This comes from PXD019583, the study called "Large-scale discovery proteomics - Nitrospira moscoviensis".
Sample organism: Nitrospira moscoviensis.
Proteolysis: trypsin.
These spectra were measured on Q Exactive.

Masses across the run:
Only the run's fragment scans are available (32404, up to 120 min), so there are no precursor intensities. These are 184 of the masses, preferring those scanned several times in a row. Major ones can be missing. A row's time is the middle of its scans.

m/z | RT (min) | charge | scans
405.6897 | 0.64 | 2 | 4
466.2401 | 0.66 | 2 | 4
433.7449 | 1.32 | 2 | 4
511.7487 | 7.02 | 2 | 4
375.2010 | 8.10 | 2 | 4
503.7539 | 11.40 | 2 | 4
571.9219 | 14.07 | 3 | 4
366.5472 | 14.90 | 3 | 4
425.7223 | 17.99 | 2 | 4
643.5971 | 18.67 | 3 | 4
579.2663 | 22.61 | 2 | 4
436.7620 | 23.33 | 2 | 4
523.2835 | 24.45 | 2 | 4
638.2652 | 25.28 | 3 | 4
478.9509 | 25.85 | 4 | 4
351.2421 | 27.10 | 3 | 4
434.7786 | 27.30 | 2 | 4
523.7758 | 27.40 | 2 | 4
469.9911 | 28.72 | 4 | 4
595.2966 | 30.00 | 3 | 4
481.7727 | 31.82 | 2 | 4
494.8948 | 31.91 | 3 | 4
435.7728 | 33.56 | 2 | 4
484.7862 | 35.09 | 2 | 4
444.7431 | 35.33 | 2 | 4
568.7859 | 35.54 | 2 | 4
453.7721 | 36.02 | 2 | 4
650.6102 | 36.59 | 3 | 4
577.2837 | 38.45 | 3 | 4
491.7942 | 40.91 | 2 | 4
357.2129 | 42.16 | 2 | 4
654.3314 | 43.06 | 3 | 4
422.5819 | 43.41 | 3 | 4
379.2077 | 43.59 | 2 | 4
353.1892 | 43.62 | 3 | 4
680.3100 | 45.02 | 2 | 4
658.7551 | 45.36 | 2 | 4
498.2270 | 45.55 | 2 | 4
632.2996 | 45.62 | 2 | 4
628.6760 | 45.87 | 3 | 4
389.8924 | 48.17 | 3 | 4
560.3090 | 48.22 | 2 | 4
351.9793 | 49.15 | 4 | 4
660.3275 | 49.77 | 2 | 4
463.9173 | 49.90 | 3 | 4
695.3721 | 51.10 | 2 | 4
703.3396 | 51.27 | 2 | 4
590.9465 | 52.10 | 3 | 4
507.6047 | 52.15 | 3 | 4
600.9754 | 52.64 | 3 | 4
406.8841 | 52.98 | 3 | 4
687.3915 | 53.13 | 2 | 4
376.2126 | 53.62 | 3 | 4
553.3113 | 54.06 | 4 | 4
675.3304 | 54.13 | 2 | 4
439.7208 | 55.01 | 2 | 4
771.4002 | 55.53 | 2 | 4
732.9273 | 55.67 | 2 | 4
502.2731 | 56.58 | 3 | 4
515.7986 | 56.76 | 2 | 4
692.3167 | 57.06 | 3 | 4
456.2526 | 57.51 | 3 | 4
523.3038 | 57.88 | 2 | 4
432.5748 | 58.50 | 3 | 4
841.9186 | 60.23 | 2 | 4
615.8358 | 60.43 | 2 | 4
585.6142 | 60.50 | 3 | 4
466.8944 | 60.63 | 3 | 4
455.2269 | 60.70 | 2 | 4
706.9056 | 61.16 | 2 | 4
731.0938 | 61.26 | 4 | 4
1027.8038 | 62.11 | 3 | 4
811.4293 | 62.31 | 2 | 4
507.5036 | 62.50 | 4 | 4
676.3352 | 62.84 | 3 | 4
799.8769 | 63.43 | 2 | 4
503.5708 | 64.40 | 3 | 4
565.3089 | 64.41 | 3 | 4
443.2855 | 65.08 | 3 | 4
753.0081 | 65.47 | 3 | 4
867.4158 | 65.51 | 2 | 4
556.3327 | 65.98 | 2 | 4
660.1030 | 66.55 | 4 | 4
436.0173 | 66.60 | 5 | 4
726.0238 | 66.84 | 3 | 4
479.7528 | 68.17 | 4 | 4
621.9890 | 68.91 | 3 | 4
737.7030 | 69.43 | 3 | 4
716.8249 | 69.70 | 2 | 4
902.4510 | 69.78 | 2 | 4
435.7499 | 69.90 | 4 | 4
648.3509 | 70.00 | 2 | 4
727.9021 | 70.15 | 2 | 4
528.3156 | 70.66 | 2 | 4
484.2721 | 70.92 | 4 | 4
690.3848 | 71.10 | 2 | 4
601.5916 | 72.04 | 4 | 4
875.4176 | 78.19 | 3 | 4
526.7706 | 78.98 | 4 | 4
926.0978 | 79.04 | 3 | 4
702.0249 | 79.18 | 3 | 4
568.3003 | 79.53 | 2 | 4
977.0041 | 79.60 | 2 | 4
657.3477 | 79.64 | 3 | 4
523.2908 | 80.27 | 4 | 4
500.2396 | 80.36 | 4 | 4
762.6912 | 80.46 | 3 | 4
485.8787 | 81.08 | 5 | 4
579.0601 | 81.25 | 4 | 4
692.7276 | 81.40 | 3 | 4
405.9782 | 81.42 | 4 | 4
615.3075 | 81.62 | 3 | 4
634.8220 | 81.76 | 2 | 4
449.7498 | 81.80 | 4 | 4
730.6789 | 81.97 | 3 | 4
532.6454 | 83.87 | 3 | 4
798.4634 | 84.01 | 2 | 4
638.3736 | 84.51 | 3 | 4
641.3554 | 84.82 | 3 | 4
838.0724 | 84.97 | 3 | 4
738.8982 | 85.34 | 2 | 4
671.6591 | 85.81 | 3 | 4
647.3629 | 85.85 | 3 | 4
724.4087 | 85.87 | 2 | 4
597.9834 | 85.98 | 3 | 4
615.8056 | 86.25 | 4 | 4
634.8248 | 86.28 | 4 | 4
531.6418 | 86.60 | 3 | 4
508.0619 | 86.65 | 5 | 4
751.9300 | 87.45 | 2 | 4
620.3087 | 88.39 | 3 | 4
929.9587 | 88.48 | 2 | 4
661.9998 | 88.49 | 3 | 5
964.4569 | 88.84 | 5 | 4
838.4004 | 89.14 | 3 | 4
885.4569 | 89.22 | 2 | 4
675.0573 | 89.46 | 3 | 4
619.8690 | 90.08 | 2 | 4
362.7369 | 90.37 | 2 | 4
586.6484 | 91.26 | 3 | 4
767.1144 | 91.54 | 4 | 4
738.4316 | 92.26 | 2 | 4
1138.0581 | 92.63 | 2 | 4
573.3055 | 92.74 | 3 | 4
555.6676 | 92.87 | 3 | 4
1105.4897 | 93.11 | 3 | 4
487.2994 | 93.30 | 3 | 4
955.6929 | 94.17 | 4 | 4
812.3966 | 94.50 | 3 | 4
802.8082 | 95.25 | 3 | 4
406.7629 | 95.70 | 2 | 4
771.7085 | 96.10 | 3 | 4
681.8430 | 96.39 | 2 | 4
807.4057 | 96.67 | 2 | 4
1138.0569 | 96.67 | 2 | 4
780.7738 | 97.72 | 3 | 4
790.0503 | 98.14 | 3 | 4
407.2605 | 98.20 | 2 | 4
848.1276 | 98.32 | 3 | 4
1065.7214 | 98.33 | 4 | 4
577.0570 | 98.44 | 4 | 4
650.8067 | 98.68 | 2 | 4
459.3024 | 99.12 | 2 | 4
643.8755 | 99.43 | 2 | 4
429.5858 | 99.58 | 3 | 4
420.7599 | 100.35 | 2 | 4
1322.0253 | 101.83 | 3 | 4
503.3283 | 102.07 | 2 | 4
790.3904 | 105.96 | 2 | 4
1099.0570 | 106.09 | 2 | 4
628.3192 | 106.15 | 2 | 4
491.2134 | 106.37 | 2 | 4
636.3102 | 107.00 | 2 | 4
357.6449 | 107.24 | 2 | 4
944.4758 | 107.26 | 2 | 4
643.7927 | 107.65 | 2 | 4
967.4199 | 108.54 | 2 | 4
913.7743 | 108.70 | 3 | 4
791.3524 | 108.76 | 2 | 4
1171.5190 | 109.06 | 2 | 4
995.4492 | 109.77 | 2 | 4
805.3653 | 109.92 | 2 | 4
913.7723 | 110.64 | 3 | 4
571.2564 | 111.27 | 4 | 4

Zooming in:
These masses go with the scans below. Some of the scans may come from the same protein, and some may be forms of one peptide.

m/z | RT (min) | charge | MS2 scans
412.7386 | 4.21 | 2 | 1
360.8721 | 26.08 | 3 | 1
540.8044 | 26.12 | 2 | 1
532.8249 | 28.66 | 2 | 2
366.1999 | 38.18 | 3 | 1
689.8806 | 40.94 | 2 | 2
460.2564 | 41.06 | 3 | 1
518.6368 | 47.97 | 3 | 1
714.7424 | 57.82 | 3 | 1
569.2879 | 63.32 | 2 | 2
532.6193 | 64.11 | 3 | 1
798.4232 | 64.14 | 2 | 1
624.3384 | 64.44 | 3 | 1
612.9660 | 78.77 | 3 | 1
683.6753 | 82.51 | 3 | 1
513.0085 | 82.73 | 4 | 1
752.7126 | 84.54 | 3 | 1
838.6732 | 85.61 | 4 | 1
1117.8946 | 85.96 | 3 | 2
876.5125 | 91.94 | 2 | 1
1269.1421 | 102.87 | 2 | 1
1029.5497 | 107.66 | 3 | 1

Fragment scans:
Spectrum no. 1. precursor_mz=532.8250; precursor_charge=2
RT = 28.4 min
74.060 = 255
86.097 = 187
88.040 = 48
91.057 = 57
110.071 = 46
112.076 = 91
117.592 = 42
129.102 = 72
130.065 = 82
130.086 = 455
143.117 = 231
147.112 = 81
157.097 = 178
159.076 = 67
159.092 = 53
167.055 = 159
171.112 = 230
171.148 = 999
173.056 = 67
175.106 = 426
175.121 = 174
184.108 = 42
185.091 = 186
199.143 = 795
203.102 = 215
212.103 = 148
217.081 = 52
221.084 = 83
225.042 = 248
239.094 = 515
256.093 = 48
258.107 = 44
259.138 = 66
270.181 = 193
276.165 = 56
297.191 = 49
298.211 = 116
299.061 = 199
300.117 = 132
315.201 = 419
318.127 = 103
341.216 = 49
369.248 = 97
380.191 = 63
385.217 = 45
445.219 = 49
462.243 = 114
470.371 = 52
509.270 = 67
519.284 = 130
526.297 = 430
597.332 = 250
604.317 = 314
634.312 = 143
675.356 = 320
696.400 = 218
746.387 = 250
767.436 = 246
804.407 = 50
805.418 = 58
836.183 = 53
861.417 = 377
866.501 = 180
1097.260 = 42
Hits:
#1 VVVAVAPNPAK: confident, 99%
From: Phosphopantetheine adenylyltransferase (coaD, A0A0K2GC93)
Matched peaks: 129.10 y1-H2O, 130.09 y1-NH3, 147.11 y1, 171.15 a2, 199.14 b2, 270.18 int(VVA), 297.19 y3-H2O, 298.21 b3, 315.20 y3, 341.22 int(VAVA), 369.25 b4, 380.19 int(APNP), 509.27 y5-NH3, 526.30 y5, 597.33 y6, 696.40 y7, 767.44 y8, 866.50 y9
Probable co-eluting peptide: TTDAAAAWTR [z=2] - 203.10 b2, 276.17 y2, 318.13 b3, 462.24 y3, 604.32 y5, 675.36 y6, 746.39 y7, 861.42 y8

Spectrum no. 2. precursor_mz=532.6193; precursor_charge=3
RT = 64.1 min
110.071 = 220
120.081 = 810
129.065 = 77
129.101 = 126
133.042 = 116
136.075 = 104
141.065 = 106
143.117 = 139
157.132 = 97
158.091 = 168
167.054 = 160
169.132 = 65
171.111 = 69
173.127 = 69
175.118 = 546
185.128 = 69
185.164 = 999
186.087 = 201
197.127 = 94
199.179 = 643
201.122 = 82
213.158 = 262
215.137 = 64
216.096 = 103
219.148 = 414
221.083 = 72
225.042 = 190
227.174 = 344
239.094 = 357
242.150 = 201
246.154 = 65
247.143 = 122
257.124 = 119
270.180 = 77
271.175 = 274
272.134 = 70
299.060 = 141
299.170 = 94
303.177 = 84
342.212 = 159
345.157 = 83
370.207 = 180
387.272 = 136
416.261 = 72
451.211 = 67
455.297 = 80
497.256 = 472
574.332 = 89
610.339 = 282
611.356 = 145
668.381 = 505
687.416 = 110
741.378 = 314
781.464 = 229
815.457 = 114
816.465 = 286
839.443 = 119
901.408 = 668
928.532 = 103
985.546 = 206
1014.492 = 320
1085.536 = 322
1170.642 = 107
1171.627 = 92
Hits:
#1 IVGAGLAIC(+57.02)MIGGHAR: confident, 99%
From: Putative Imidazolonepropionase (NITMOv2_1037, A0A0K2G946)
Matched peaks: 110.07 immonium H, 133.04 immonium C(cam), 158.09 y1-NH3, 175.12 y1, 185.16 a2, 186.09 int(GAG), 213.16 b2, 242.15 int(AGL), 246.15 y2, 270.18 b3, 299.17 int(GAGL), 345.16 int(AIC(+57.02)), 451.21 y8^2, 497.26 y5, 610.34 y6, 741.38 y7, 901.41 y8, 1014.49 y9, 1085.54 y10

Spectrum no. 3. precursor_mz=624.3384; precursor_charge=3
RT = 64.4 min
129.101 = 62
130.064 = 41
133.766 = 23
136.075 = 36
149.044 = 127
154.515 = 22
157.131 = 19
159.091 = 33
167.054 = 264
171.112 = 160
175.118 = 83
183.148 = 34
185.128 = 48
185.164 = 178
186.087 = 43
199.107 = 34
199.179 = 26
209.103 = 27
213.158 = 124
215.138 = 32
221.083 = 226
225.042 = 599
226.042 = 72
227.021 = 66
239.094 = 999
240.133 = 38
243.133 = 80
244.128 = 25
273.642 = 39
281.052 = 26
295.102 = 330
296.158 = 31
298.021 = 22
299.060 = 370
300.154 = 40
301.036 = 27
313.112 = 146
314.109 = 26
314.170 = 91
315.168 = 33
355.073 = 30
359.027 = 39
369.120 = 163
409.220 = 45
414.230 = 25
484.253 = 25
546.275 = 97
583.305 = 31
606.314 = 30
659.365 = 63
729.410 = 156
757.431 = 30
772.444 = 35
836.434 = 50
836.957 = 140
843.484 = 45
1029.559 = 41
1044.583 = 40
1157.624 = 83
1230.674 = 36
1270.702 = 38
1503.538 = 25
Hits:
#1 TPPPAHLGAWALLHAYR: confident, 99%
From: Putative Ribosomal RNA small subunit methyltransferase D (NITMOv2_2053, A0A0K2GBZ6)
Matched peaks: 136.08 immonium Y, 159.09 immonium W, 171.11 a2, 175.12 y1, 199.11 b2, 273.64 y4^2, 296.16 b3, 409.22 y3, 546.28 y4, 583.31 b6-H2O, 659.37 y5, 772.44 y6, 836.96 y15^2, 843.48 y7, 1029.56 y8, 1157.62 y10, 1270.70 y11

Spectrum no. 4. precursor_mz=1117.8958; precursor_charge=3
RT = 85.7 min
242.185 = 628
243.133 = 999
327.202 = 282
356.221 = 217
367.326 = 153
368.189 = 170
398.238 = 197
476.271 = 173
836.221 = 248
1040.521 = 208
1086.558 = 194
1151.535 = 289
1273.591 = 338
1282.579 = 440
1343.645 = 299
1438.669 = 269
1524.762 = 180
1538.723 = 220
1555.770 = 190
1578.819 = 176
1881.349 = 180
Hits:
#1 IELKPEQEYIVDNSHLVAWSATTSYSIEK via the M+1 peak: possible, 55%
From: TIGR00266 family protein (NITMOv2_4561, A0A0K2GJ25), if the peptide is right
Matched peaks: 243.13 b2, 356.22 b3, 476.27 y4, 1343.65 y12

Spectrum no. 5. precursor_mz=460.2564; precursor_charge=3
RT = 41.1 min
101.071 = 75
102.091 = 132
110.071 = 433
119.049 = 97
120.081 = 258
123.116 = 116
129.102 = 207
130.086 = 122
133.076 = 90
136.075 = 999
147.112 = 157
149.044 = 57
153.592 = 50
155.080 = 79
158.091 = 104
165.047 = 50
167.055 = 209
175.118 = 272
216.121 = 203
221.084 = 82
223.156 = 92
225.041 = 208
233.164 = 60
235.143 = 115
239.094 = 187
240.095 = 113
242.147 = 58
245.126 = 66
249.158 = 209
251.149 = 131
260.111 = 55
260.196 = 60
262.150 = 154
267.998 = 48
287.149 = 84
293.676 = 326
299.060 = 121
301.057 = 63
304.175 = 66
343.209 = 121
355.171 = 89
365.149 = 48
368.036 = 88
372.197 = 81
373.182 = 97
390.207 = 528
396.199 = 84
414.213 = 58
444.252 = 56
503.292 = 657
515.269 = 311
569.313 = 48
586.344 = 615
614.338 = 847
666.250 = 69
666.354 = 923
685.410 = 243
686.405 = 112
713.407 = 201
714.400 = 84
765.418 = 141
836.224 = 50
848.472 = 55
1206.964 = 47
Hits:
#1 FRGPGVVYIQSR: confident, 99%
From: TIGR00266 family protein (NITMOv2_4561, A0A0K2GJ25)
Matched peaks: 101.07 immonium Q, 120.08 immonium F, 136.08 immonium Y, 155.08 int(GP), 158.09 y1-NH3, 175.12 y1, 242.15 int(IQ), 245.13 y2-NH3, 262.15 y2, 287.15 b2-NH3, 304.18 b2, 372.20 y3-H2O, 373.18 y3-NH3, 390.21 y3, 503.29 y4, 515.27 b5, 586.34 a6, 614.34 b6, 666.35 y5, 685.41 a7, 713.41 b7, 765.42 y6

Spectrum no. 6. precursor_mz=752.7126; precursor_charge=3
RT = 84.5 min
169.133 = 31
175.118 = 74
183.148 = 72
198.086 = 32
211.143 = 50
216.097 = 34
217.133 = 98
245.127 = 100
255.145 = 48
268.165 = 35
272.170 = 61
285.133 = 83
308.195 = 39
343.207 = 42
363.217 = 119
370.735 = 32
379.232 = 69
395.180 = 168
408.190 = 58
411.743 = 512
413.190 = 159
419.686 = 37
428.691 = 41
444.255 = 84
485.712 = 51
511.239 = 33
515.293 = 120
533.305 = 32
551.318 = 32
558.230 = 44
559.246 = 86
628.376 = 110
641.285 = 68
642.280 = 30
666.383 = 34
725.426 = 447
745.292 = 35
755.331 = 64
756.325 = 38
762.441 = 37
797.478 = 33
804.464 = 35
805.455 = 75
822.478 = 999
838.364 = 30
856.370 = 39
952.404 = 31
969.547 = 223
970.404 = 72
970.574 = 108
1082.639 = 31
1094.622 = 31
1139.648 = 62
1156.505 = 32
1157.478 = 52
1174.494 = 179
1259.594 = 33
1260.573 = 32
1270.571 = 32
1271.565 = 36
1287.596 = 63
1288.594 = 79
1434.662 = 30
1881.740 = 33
Hits:
#1 HFQPMNTNFGLFPPLATAPR: confident, 99%
From: Methylenetetrahydrofolate--tRNA-(uracil-5-)-methyltransferase TrmFO (trmFO, A0A0K2G6Q1)
Matched peaks: 175.12 y1, 183.15 int(PL-CO), 198.09 int(NT-H2O), 211.14 int(PL), 216.10 int(NT), 217.13 int(FP-CO), 245.13 int(FP), 255.15 y2-NH3, 272.17 y2, 285.13 b2, 308.20 int(PPL), 343.21 y3, 363.22 y7^2, 379.23 int(PPLA), 395.18 b3-H2O, 411.74 y8^2, 413.19 b3, 419.69 b7-H2O^2, 428.69 b7^2, 444.26 y4, 485.71 b8^2, 515.29 y5, 533.31 y10-NH3^2, 551.32 int(PPLATA), 558.23 int(PMNTN), 559.25 b9^2, 628.38 y6, 641.29 b5, 725.43 y7, 755.33 b6, 804.46 y8-H2O, 805.46 y8-NH3, 822.48 y8, 838.36 b7-H2O, 856.37 b7, 952.40 b8-H2O, 969.55 y9, 970.40 b8, 1082.64 y10, 1139.65 y11, 1156.51 b10-H2O, 1157.48 b10-NH3, 1174.49 b10, 1259.59 a11, 1270.57 b11-NH3, 1271.57 b11-NH3 iso1, 1287.60 b11, 1288.59 b11 iso1, 1434.66 b12

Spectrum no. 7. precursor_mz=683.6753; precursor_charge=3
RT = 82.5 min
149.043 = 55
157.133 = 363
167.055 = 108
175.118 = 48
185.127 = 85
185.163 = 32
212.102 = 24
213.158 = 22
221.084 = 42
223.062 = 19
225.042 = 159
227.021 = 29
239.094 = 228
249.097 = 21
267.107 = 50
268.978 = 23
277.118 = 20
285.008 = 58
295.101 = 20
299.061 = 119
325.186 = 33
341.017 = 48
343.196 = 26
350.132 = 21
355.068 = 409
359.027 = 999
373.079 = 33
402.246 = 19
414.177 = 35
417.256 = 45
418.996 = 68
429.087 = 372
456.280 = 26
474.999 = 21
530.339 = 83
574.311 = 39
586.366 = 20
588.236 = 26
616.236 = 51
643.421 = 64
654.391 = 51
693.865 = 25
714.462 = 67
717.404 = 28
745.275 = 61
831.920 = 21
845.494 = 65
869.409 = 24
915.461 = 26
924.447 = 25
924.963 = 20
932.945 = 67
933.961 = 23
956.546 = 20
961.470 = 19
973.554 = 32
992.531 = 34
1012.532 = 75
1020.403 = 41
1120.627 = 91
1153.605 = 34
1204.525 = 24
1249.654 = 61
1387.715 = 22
Hits:
#1 AISDFEHEFQMALINRK: confident, 99%
From: Phosphopantetheine adenylyltransferase (coaD, A0A0K2GC93)
Matched peaks: 157.13 a2, 185.13 b2, 350.13 int(SDF), 414.18 int(FEH), 417.26 y3, 530.34 y4, 643.42 y5, 693.87 y11^2, 714.46 y6, 831.92 y13^2, 845.49 y7, 924.45 y15-NH3^2, 932.95 y15^2, 956.55 y8-NH3, 973.55 y8, 1120.63 y9, 1204.53 b10, 1249.65 y10

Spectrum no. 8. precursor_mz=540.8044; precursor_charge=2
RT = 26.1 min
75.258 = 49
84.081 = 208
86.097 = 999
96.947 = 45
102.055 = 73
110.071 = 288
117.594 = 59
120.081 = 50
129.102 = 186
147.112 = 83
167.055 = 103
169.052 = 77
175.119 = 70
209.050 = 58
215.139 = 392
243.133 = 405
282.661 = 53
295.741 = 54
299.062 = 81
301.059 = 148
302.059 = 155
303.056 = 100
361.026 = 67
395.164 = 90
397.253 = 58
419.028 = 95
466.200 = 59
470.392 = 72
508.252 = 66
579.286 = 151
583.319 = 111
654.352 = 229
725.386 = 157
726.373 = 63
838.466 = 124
Hits:
#1 IELAAGEHIK: confident, 99%
From: TIGR00266 family protein (NITMOv2_4561, A0A0K2GJ25)
Matched peaks: 84.08 immonium K-NH3, 86.10 immonium L/I, 102.06 immonium E, 110.07 immonium H, 129.10 y1-H2O, 147.11 y1, 215.14 a2, 243.13 b2, 395.16 int(AGEH), 397.25 y3, 583.32 y5, 654.35 y6, 725.39 y7, 838.47 y8

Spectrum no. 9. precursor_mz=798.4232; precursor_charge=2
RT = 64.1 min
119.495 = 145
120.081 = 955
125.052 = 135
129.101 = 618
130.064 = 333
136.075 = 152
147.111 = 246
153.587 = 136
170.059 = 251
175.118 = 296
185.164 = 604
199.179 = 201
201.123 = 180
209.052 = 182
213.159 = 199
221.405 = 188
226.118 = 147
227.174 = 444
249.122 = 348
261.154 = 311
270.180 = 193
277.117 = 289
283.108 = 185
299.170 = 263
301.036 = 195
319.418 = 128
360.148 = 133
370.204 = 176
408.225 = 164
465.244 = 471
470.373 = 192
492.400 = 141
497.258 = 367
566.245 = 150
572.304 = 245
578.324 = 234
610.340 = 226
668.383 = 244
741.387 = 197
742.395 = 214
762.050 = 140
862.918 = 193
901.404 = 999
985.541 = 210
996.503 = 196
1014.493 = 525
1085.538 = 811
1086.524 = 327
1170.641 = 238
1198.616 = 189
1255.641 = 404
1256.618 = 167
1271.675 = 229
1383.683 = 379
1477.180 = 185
Same neutral mass as scan 2, at another charge and at about the same time. Shared peaks include that scan's b3, y1, y5, y6, y7, y8, y9 and y10.
Hits:
#1 IVGAGLAIC(+57.02)MIGGHAR: confident, 99%
From: Putative Imidazolonepropionase (NITMOv2_1037, A0A0K2G946)
Matched peaks: 175.12 y1, 185.16 a2, 213.16 b2, 270.18 b3, 299.17 int(GAGL), 497.26 y5, 610.34 y6, 741.39 y7, 901.40 y8, 1014.49 y9, 1085.54 y10, 1198.62 y11, 1255.64 y12, 1383.68 y14

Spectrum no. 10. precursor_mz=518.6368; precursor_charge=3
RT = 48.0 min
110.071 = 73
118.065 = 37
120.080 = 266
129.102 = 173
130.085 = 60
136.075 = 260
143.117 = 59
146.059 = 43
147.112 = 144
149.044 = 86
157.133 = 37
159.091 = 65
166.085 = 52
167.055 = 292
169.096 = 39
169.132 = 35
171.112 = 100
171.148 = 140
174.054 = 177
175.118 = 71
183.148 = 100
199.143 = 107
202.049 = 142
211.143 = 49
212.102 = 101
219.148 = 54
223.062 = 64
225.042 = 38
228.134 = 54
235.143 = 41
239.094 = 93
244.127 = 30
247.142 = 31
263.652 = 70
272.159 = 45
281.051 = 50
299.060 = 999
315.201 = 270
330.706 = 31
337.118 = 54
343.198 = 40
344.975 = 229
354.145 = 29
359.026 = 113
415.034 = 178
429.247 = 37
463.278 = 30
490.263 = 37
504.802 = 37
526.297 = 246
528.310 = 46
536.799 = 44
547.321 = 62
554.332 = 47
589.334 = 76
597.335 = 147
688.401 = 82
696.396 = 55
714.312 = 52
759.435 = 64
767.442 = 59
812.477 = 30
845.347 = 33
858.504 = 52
Compared with scan 1, this peptide measures about 489.25 Da heavier. The peaks in common include scan 1's y1, y3, y5, y6, y7 and y8. Shifted by that mass: scan 1's b2 to 688.40 (b6 here), b4 to 858.50 (b8 here).
Hits:
#1 VFDKVVVAVAPNPAK: confident, 99%
From: Phosphopantetheine adenylyltransferase (coaD, A0A0K2GC93)
Matched peaks: 120.08 immonium F, 129.10 y1-H2O, 130.09 y1-NH3, 147.11 y1, 219.15 a2, 247.14 b2, 263.65 y5^2, 315.20 y3, 343.20 int(DKV), 429.25 y4, 490.26 b4, 526.30 y5, 554.33 b11-H2O^2, 589.33 b5, 597.34 y6, 688.40 b6, 696.40 y7, 767.44 y8, 858.50 b8

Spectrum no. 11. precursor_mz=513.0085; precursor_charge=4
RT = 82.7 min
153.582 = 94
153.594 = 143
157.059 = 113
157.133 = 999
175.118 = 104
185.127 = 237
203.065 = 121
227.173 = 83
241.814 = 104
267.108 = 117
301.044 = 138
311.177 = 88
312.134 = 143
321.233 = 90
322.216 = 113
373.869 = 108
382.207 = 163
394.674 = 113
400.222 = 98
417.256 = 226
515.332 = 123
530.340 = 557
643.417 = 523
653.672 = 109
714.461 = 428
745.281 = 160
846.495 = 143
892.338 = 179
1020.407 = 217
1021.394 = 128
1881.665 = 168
Same neutral mass as scan 7, at another charge and at about the same time. Shared peaks include scan 7's b2, y3, y4, y5 and y6.
Hits:
#1 AISDFEHEFQMALINRK: probable, 90%
From: Phosphopantetheine adenylyltransferase (coaD, A0A0K2GC93)
Matched peaks: 157.13 a2, 185.13 b2, 203.07 int(SD), 227.17 int(LI), 267.11 int(EH), 322.22 y5^2, 417.26 y3, 530.34 y4, 643.42 y5, 714.46 y6

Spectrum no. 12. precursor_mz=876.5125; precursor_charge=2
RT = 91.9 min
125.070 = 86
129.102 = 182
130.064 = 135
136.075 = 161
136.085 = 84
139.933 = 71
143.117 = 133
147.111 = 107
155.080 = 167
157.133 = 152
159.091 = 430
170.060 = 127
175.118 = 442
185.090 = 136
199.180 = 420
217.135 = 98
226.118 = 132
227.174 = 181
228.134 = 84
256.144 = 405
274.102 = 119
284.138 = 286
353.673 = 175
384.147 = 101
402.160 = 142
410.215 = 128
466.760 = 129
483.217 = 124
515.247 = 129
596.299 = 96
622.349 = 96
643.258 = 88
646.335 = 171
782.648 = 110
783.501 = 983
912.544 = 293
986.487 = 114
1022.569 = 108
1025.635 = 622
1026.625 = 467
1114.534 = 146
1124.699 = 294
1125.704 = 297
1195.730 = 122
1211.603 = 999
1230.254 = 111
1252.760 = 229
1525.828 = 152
Hits:
#1 LIDGTGAVLEPATLLIR: confident, 99%
From: Putative Imidazolonepropionase (NITMOv2_1037, A0A0K2G946)
Matched peaks: 175.12 y1, 199.18 a2, 227.17 b2, 228.13 int(GAV), 274.10 int(DGT), 783.50 y7, 912.54 y8, 1025.64 y9, 1124.70 y10, 1125.70 y10 iso1, 1195.73 y11, 1252.76 y12, 1525.83 y15

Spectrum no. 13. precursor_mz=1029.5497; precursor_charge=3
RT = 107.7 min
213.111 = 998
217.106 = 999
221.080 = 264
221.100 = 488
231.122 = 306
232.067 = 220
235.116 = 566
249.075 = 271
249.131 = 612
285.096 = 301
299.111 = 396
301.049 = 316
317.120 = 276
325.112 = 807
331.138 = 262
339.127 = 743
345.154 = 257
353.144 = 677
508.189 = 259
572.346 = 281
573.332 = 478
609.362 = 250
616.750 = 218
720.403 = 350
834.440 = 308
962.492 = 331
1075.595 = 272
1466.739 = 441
Hits:
#1 VPVEALLTNLEAGLSLDEFLQNFPTVTR: probable, 90%
From: DUF433 domain-containing protein (NITMOv2_3734, A0A0K2GGN7)
Matched peaks: 573.33 y5, 609.36 b6, 720.40 y6, 834.44 y7, 962.49 y8, 1075.60 y9, 1466.74 y12

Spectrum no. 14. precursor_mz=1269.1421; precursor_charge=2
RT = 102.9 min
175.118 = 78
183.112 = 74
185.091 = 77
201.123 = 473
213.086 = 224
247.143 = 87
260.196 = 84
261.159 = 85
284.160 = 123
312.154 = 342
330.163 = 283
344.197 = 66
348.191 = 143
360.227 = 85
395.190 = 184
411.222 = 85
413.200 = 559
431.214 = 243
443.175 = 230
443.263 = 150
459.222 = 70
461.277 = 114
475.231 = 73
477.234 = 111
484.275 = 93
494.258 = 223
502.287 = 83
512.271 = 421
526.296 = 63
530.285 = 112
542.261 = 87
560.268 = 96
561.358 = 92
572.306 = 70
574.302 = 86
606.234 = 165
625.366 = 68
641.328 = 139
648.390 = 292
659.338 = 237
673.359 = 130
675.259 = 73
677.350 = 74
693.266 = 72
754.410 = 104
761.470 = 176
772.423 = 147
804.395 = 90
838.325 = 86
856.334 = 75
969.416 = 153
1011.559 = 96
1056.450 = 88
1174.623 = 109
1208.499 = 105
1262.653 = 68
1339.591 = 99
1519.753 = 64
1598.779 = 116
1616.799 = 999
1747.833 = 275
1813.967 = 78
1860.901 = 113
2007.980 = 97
Hits:
#1 TVETVFLMPSEEYSYLSSTIIK: probable, 90%
From: Phosphopantetheine adenylyltransferase (coaD, A0A0K2GC93)
Matched peaks: 183.11 b2-H2O, 185.09 int(PS), 201.12 b2, 247.14 int(VF), 260.20 y2, 261.16 int(FL), 312.15 b3-H2O, 330.16 b3, 348.19 int(TVF), 360.23 int(VFL), 413.20 b4-H2O, 431.21 b4, 443.18 int(PSEE), 461.28 int(TVFL), 477.23 int(ETVF), 502.29 a5, 512.27 b5-H2O, 530.29 b5, 561.36 y5, 606.23 int(PSEEY), 648.39 y6, 659.34 b6-H2O, 677.35 b6, 693.27 int(PSEEYS), 761.47 y7, 772.42 b7-H2O, 1011.56 y9, 1174.62 y10, 1519.75 y13, 1598.78 y14-H2O, 1616.80 y14, 1747.83 y15, 1860.90 y16, 2007.98 y17

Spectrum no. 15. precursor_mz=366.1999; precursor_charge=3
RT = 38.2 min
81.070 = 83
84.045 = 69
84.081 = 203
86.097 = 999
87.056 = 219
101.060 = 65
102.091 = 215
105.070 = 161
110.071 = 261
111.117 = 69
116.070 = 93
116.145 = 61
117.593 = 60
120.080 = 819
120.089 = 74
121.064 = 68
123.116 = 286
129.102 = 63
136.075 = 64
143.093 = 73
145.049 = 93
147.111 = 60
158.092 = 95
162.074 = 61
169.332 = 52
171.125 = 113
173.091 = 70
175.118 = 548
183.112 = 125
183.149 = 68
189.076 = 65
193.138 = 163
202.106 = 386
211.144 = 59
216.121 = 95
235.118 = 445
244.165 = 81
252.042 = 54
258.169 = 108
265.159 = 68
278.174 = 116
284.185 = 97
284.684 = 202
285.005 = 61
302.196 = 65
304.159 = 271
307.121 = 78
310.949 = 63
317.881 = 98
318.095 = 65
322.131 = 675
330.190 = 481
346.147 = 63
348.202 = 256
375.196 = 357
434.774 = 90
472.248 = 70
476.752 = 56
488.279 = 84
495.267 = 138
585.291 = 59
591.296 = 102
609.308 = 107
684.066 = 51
Hits:
#1 HPLFNLAER: confident, 99%
From: Phosphopantetheine adenylyltransferase (coaD, A0A0K2GC93)
Matched peaks: 84.05 immonium E-H2O, 86.10 immonium L/I, 87.06 immonium N, 110.07 immonium H, 120.08 immonium F, 158.09 y1-NH3, 175.12 y1, 183.15 int(PL-CO), 211.14 int(PL), 235.12 b2, 304.16 y2, 330.19 b3-H2O, 348.20 b3, 375.20 y3, 488.28 y4, 495.27 b4, 585.29 y5-NH3, 591.30 b5-H2O, 609.31 b5

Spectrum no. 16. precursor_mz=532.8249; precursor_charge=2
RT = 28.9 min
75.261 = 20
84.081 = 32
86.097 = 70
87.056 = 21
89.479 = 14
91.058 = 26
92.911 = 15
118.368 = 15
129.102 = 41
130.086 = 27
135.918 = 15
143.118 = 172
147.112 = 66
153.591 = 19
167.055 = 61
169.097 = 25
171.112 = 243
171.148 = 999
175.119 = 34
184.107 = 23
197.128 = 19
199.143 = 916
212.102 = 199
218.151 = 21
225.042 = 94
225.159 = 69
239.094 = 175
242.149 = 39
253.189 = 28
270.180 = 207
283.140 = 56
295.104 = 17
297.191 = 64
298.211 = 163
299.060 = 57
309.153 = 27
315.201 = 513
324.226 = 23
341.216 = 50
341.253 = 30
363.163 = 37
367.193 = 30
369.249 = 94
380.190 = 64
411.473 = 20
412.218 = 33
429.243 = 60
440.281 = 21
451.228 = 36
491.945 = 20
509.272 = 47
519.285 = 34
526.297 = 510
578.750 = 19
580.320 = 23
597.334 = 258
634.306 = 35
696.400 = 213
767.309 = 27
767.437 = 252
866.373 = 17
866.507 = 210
The same precursor as scan 1 and at about the same time. Recurring here: scan 1's b4, y1, y3, y5, y6, y7, y8 and y9.
Hits:
#1 VVVAVAPNPAK: confident, 99%
From: Phosphopantetheine adenylyltransferase (coaD, A0A0K2GC93)
Matched peaks: 84.08 immonium K-NH3, 87.06 immonium N, 129.10 y1-H2O, 130.09 y1-NH3, 143.12 int(VA-CO), 147.11 y1, 169.10 int(AP), 171.11 int(VA), 171.15 a2, 184.11 int(PN-CO), 199.14 b2, 212.10 int(PN), 218.15 y2, 242.15 int(AVA), 270.18 int(VVA), 283.14 int(APN), 297.19 y3-H2O, 298.21 b3, 309.15 int(PNP), 315.20 y3, 341.22 int(VAVA), 341.25 a4, 369.25 b4, 380.19 int(APNP), 412.22 y4-NH3, 429.24 y4, 509.27 y5-NH3, 526.30 y5, 597.33 y6, 696.40 y7, 767.44 y8, 866.51 y9

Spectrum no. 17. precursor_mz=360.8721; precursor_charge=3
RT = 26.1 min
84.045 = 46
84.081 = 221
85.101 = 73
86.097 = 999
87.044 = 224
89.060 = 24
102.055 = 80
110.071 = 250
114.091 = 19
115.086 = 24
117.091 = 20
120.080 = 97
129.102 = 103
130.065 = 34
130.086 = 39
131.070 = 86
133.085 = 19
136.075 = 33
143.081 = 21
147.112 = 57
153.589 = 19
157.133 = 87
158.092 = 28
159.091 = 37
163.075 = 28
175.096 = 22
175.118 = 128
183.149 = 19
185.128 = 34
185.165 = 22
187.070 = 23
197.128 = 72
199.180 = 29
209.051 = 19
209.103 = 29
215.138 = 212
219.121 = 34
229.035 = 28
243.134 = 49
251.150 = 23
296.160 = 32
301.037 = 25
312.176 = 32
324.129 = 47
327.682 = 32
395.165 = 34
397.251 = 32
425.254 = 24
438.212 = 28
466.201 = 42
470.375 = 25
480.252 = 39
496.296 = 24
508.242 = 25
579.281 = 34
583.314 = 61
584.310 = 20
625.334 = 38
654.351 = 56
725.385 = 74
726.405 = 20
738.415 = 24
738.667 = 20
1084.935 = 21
The same neutral mass as scan 8, at another charge and at about the same time. Shared peaks include scan 8's b2, y1, y3, y5, y6 and y7.
Hits:
#1 IELAAGEHIK: confident, 99%
From: TIGR00266 family protein (NITMOv2_4561, A0A0K2GJ25)
Matched peaks: 84.05 immonium E-H2O, 84.08 immonium K-NH3, 86.10 immonium L/I, 102.06 immonium E, 110.07 immonium H, 115.09 int(AA-CO), 129.10 y1-H2O, 130.09 y1-NH3, 143.08 int(AA), 147.11 y1, 157.13 int(LA-CO), 185.13 int(LA), 187.07 int(GE), 215.14 a2, 243.13 b2, 324.13 int(GEH), 327.68 y6^2, 395.17 int(AGEH), 397.25 y3, 583.31 y5, 654.35 y6, 725.39 y7

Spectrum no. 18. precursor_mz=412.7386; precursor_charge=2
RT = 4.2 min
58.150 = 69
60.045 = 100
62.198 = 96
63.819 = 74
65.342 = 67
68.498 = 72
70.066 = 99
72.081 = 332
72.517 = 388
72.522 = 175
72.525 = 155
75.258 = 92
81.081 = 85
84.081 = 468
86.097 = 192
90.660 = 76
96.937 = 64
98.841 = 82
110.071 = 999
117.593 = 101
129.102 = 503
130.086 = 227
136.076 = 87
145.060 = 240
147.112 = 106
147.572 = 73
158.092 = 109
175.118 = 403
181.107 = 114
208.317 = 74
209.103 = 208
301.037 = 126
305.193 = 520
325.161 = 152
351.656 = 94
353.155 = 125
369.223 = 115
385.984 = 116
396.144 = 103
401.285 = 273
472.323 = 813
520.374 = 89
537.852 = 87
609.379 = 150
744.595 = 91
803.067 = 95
Hits:
#1 SGAHAIIR: confident, 99%
From: Phosphopantetheine adenylyltransferase (coaD, A0A0K2GC93)
Matched peaks: 60.05 a1, 86.10 immonium L/I, 110.07 immonium H, 145.06 b2, 158.09 y1-NH3, 175.12 y1, 181.11 int(AH-CO), 209.10 int(AH), 305.19 y5^2, 325.16 a4, 353.16 b4, 369.22 y7^2, 401.29 y3, 472.32 y4, 609.38 y5

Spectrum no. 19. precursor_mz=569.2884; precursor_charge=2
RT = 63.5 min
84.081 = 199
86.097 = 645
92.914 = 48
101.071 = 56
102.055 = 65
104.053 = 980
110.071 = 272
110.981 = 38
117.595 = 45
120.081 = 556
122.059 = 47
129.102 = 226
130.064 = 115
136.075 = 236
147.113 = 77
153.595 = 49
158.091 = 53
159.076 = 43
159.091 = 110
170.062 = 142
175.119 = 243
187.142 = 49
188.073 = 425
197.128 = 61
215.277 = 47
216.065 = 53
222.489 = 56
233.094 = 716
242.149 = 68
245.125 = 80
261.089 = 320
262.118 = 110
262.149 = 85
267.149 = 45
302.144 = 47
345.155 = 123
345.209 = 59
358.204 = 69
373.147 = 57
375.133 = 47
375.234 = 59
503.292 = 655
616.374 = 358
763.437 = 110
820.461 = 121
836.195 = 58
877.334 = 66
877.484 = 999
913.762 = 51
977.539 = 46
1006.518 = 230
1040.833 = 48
Hits:
#1 MEGGFLGALSR: confident, 99%
From: TIGR00266 family protein (NITMOv2_4561, A0A0K2GJ25)
Matched peaks: 86.10 immonium L/I, 102.06 immonium E, 104.05 immonium M, 120.08 immonium F, 158.09 y1-NH3, 175.12 y1, 233.09 a2, 242.15 int(LGA), 245.13 y2-NH3, 261.09 b2, 262.12 int(GGF), 262.15 y2, 358.20 y3-NH3, 375.13 b4, 375.23 y3, 503.29 y5, 616.37 y6, 763.44 y7, 820.46 y8, 877.48 y9, 1006.52 y10

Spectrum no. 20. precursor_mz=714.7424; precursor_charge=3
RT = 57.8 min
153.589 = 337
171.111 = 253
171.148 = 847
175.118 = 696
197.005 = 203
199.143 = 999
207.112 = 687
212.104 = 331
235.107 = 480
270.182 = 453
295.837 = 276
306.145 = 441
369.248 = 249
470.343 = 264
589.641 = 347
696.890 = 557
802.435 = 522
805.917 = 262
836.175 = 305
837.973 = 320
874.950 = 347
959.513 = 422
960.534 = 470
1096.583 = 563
Hits:
#1 VVVAVAPNPAKHPLFNLAER: probable, 90%
From: Phosphopantetheine adenylyltransferase (coaD, A0A0K2GC93)
Matched peaks: 171.11 int(VA), 171.15 a2, 175.12 y1, 199.14 b2, 212.10 int(PN), 270.18 int(VVA), 369.25 b4, 696.89 y12^2, 802.44 y14^2, 1096.58 y9

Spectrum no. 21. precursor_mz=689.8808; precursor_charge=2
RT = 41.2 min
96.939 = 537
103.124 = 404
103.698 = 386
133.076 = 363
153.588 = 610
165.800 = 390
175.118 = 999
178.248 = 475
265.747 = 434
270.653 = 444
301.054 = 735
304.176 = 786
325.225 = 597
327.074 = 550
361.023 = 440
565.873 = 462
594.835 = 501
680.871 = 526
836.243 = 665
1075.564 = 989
Hits:
#1 FRGPGVVYIQSR: possible, 60%
From: TIGR00266 family protein (NITMOv2_4561, A0A0K2GJ25), if the peptide is right
Matched peaks: 175.12 y1, 304.18 b2, 680.87 precursor-H2O^2

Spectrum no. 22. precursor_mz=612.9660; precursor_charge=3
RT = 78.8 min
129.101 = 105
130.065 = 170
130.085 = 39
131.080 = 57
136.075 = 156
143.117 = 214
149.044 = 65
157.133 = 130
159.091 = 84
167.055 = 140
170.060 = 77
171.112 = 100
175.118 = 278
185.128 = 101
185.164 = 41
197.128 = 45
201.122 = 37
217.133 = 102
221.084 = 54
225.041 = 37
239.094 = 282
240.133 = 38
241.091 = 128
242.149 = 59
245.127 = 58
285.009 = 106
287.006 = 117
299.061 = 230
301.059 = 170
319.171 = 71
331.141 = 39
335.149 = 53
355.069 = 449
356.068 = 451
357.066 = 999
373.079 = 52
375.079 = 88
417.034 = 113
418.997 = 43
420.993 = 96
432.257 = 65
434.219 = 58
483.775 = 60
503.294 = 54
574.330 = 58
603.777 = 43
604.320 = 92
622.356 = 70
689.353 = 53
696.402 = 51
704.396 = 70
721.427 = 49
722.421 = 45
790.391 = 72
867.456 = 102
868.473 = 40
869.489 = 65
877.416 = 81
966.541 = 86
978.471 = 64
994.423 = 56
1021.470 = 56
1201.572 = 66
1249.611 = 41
Hits:
#1 ASSGWVASITSGEGLVC(+57.02)R: probable, 90%
From: TIGR00266 family protein (NITMOv2_4561, A0A0K2GJ25)
Matched peaks: 131.08 a2, 159.09 immonium W, 175.12 y1, 335.15 y2, 434.22 y3, 604.32 y5, 790.39 y7, 877.42 y8, 978.47 y9, 1249.61 y12

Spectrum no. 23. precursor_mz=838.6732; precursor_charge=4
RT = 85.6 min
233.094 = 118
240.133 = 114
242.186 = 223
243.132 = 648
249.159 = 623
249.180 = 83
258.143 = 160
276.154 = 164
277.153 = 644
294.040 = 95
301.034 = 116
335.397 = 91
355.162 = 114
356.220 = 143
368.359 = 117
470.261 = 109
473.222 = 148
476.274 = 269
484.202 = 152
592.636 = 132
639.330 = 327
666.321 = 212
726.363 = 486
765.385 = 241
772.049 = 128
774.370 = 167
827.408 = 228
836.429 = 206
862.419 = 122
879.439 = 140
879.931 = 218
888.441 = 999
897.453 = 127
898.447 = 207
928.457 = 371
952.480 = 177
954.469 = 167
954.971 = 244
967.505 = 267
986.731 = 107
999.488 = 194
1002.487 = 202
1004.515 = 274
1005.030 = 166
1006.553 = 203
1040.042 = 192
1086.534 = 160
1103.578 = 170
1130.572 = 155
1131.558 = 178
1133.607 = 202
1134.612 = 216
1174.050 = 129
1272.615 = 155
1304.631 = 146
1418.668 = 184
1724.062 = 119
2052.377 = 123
Hits:
#1 IELKPEQEYIVDNSHLVAWSATTSYSIEK via the M+1 peak: confident, 99%
From: TIGR00266 family protein (NITMOv2_4561, A0A0K2GJ25)
Matched peaks: 243.13 b2, 258.14 y2-H2O, 276.15 y2, 355.16 int(PEQ), 356.22 b3, 476.27 y4, 484.20 int(PEQE), 639.33 y5, 726.36 y6, 827.41 y7, 898.45 b15^2, 928.46 y8, 954.97 b16^2, 967.51 b8, 999.49 y9, 1004.52 b17^2, 1040.04 b18^2, 1086.53 y10, 1130.57 b9, 1272.62 y11, 1304.63 b23-NH3^2

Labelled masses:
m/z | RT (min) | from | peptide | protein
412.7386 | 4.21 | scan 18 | SGAHAIIR | coaD
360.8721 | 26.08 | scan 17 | IELAAGEHIK | TIGR00266 family protein (A0A0K2GJ25)
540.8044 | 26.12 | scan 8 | IELAAGEHIK | TIGR00266 family protein (A0A0K2GJ25)
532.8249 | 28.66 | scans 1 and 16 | VVVAVAPNPAK | coaD
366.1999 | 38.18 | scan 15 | HPLFNLAER | coaD
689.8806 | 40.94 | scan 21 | FRGPGVVYIQSR (uncertain) | TIGR00266 family protein (A0A0K2GJ25), if the peptide is right
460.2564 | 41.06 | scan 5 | FRGPGVVYIQSR | TIGR00266 family protein (A0A0K2GJ25)
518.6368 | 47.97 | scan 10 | VFDKVVVAVAPNPAK | coaD
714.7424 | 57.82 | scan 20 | VVVAVAPNPAKHPLFNLAER | coaD
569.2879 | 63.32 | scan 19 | MEGGFLGALSR | TIGR00266 family protein (A0A0K2GJ25)
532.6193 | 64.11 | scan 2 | IVGAGLAIC(+57.02)MIGGHAR | Putative Imidazolonepropionase (A0A0K2G946)
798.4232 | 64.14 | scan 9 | IVGAGLAIC(+57.02)MIGGHAR | Putative Imidazolonepropionase (A0A0K2G946)
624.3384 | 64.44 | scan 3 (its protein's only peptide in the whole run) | TPPPAHLGAWALLHAYR | Putative Ribosomal RNA small subunit methyltransferase D (A0A0K2GBZ6) (rests on one peptide)
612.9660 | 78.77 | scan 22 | ASSGWVASITSGEGLVC(+57.02)R | TIGR00266 family protein (A0A0K2GJ25)
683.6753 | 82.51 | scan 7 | AISDFEHEFQMALINRK | coaD
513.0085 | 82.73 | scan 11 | AISDFEHEFQMALINRK | coaD
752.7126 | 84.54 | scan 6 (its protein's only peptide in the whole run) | HFQPMNTNFGLFPPLATAPR | trmFO (rests on one peptide)
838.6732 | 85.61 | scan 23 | IELKPEQEYIVDNSHLVAWSATTSYSIEK via the M+1 peak | TIGR00266 family protein (A0A0K2GJ25)
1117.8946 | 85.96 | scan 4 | IELKPEQEYIVDNSHLVAWSATTSYSIEK via the M+1 peak (uncertain) | TIGR00266 family protein (A0A0K2GJ25), if the peptide is right
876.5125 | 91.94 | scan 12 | LIDGTGAVLEPATLLIR | Putative Imidazolonepropionase (A0A0K2G946)
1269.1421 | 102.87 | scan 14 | TVETVFLMPSEEYSYLSSTIIK | coaD
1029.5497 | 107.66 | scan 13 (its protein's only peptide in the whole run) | VPVEALLTNLEAGLSLDEFLQNFPTVTR | DUF433 domain-containing protein (A0A0K2GGN7) (rests on one peptide)

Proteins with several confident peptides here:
- Scans 1, 7, 10, 11, 14, 15, 16, 18 and 20: 7 peptides of Phosphopantetheine adenylyltransferase (coaD, A0A0K2GC93). These scans cover residues 27-50, 80-87, 91-107 and 111-132 of its 162 residues.
- Scans 2, 9 and 12: 2 peptides of Putative Imidazolonepropionase (NITMOv2_1037, A0A0K2G946). These scans cover residues 10-26 and 132-147 of its 402 residues.
- Scans 5, 8, 17, 19, 22 and 23: 5 peptides of TIGR00266 family protein (NITMOv2_4561, A0A0K2GJ25). These scans cover residues 16-25, 44-54 and 152-210 of its 227 residues. Scans 4 and 21 may belong here too.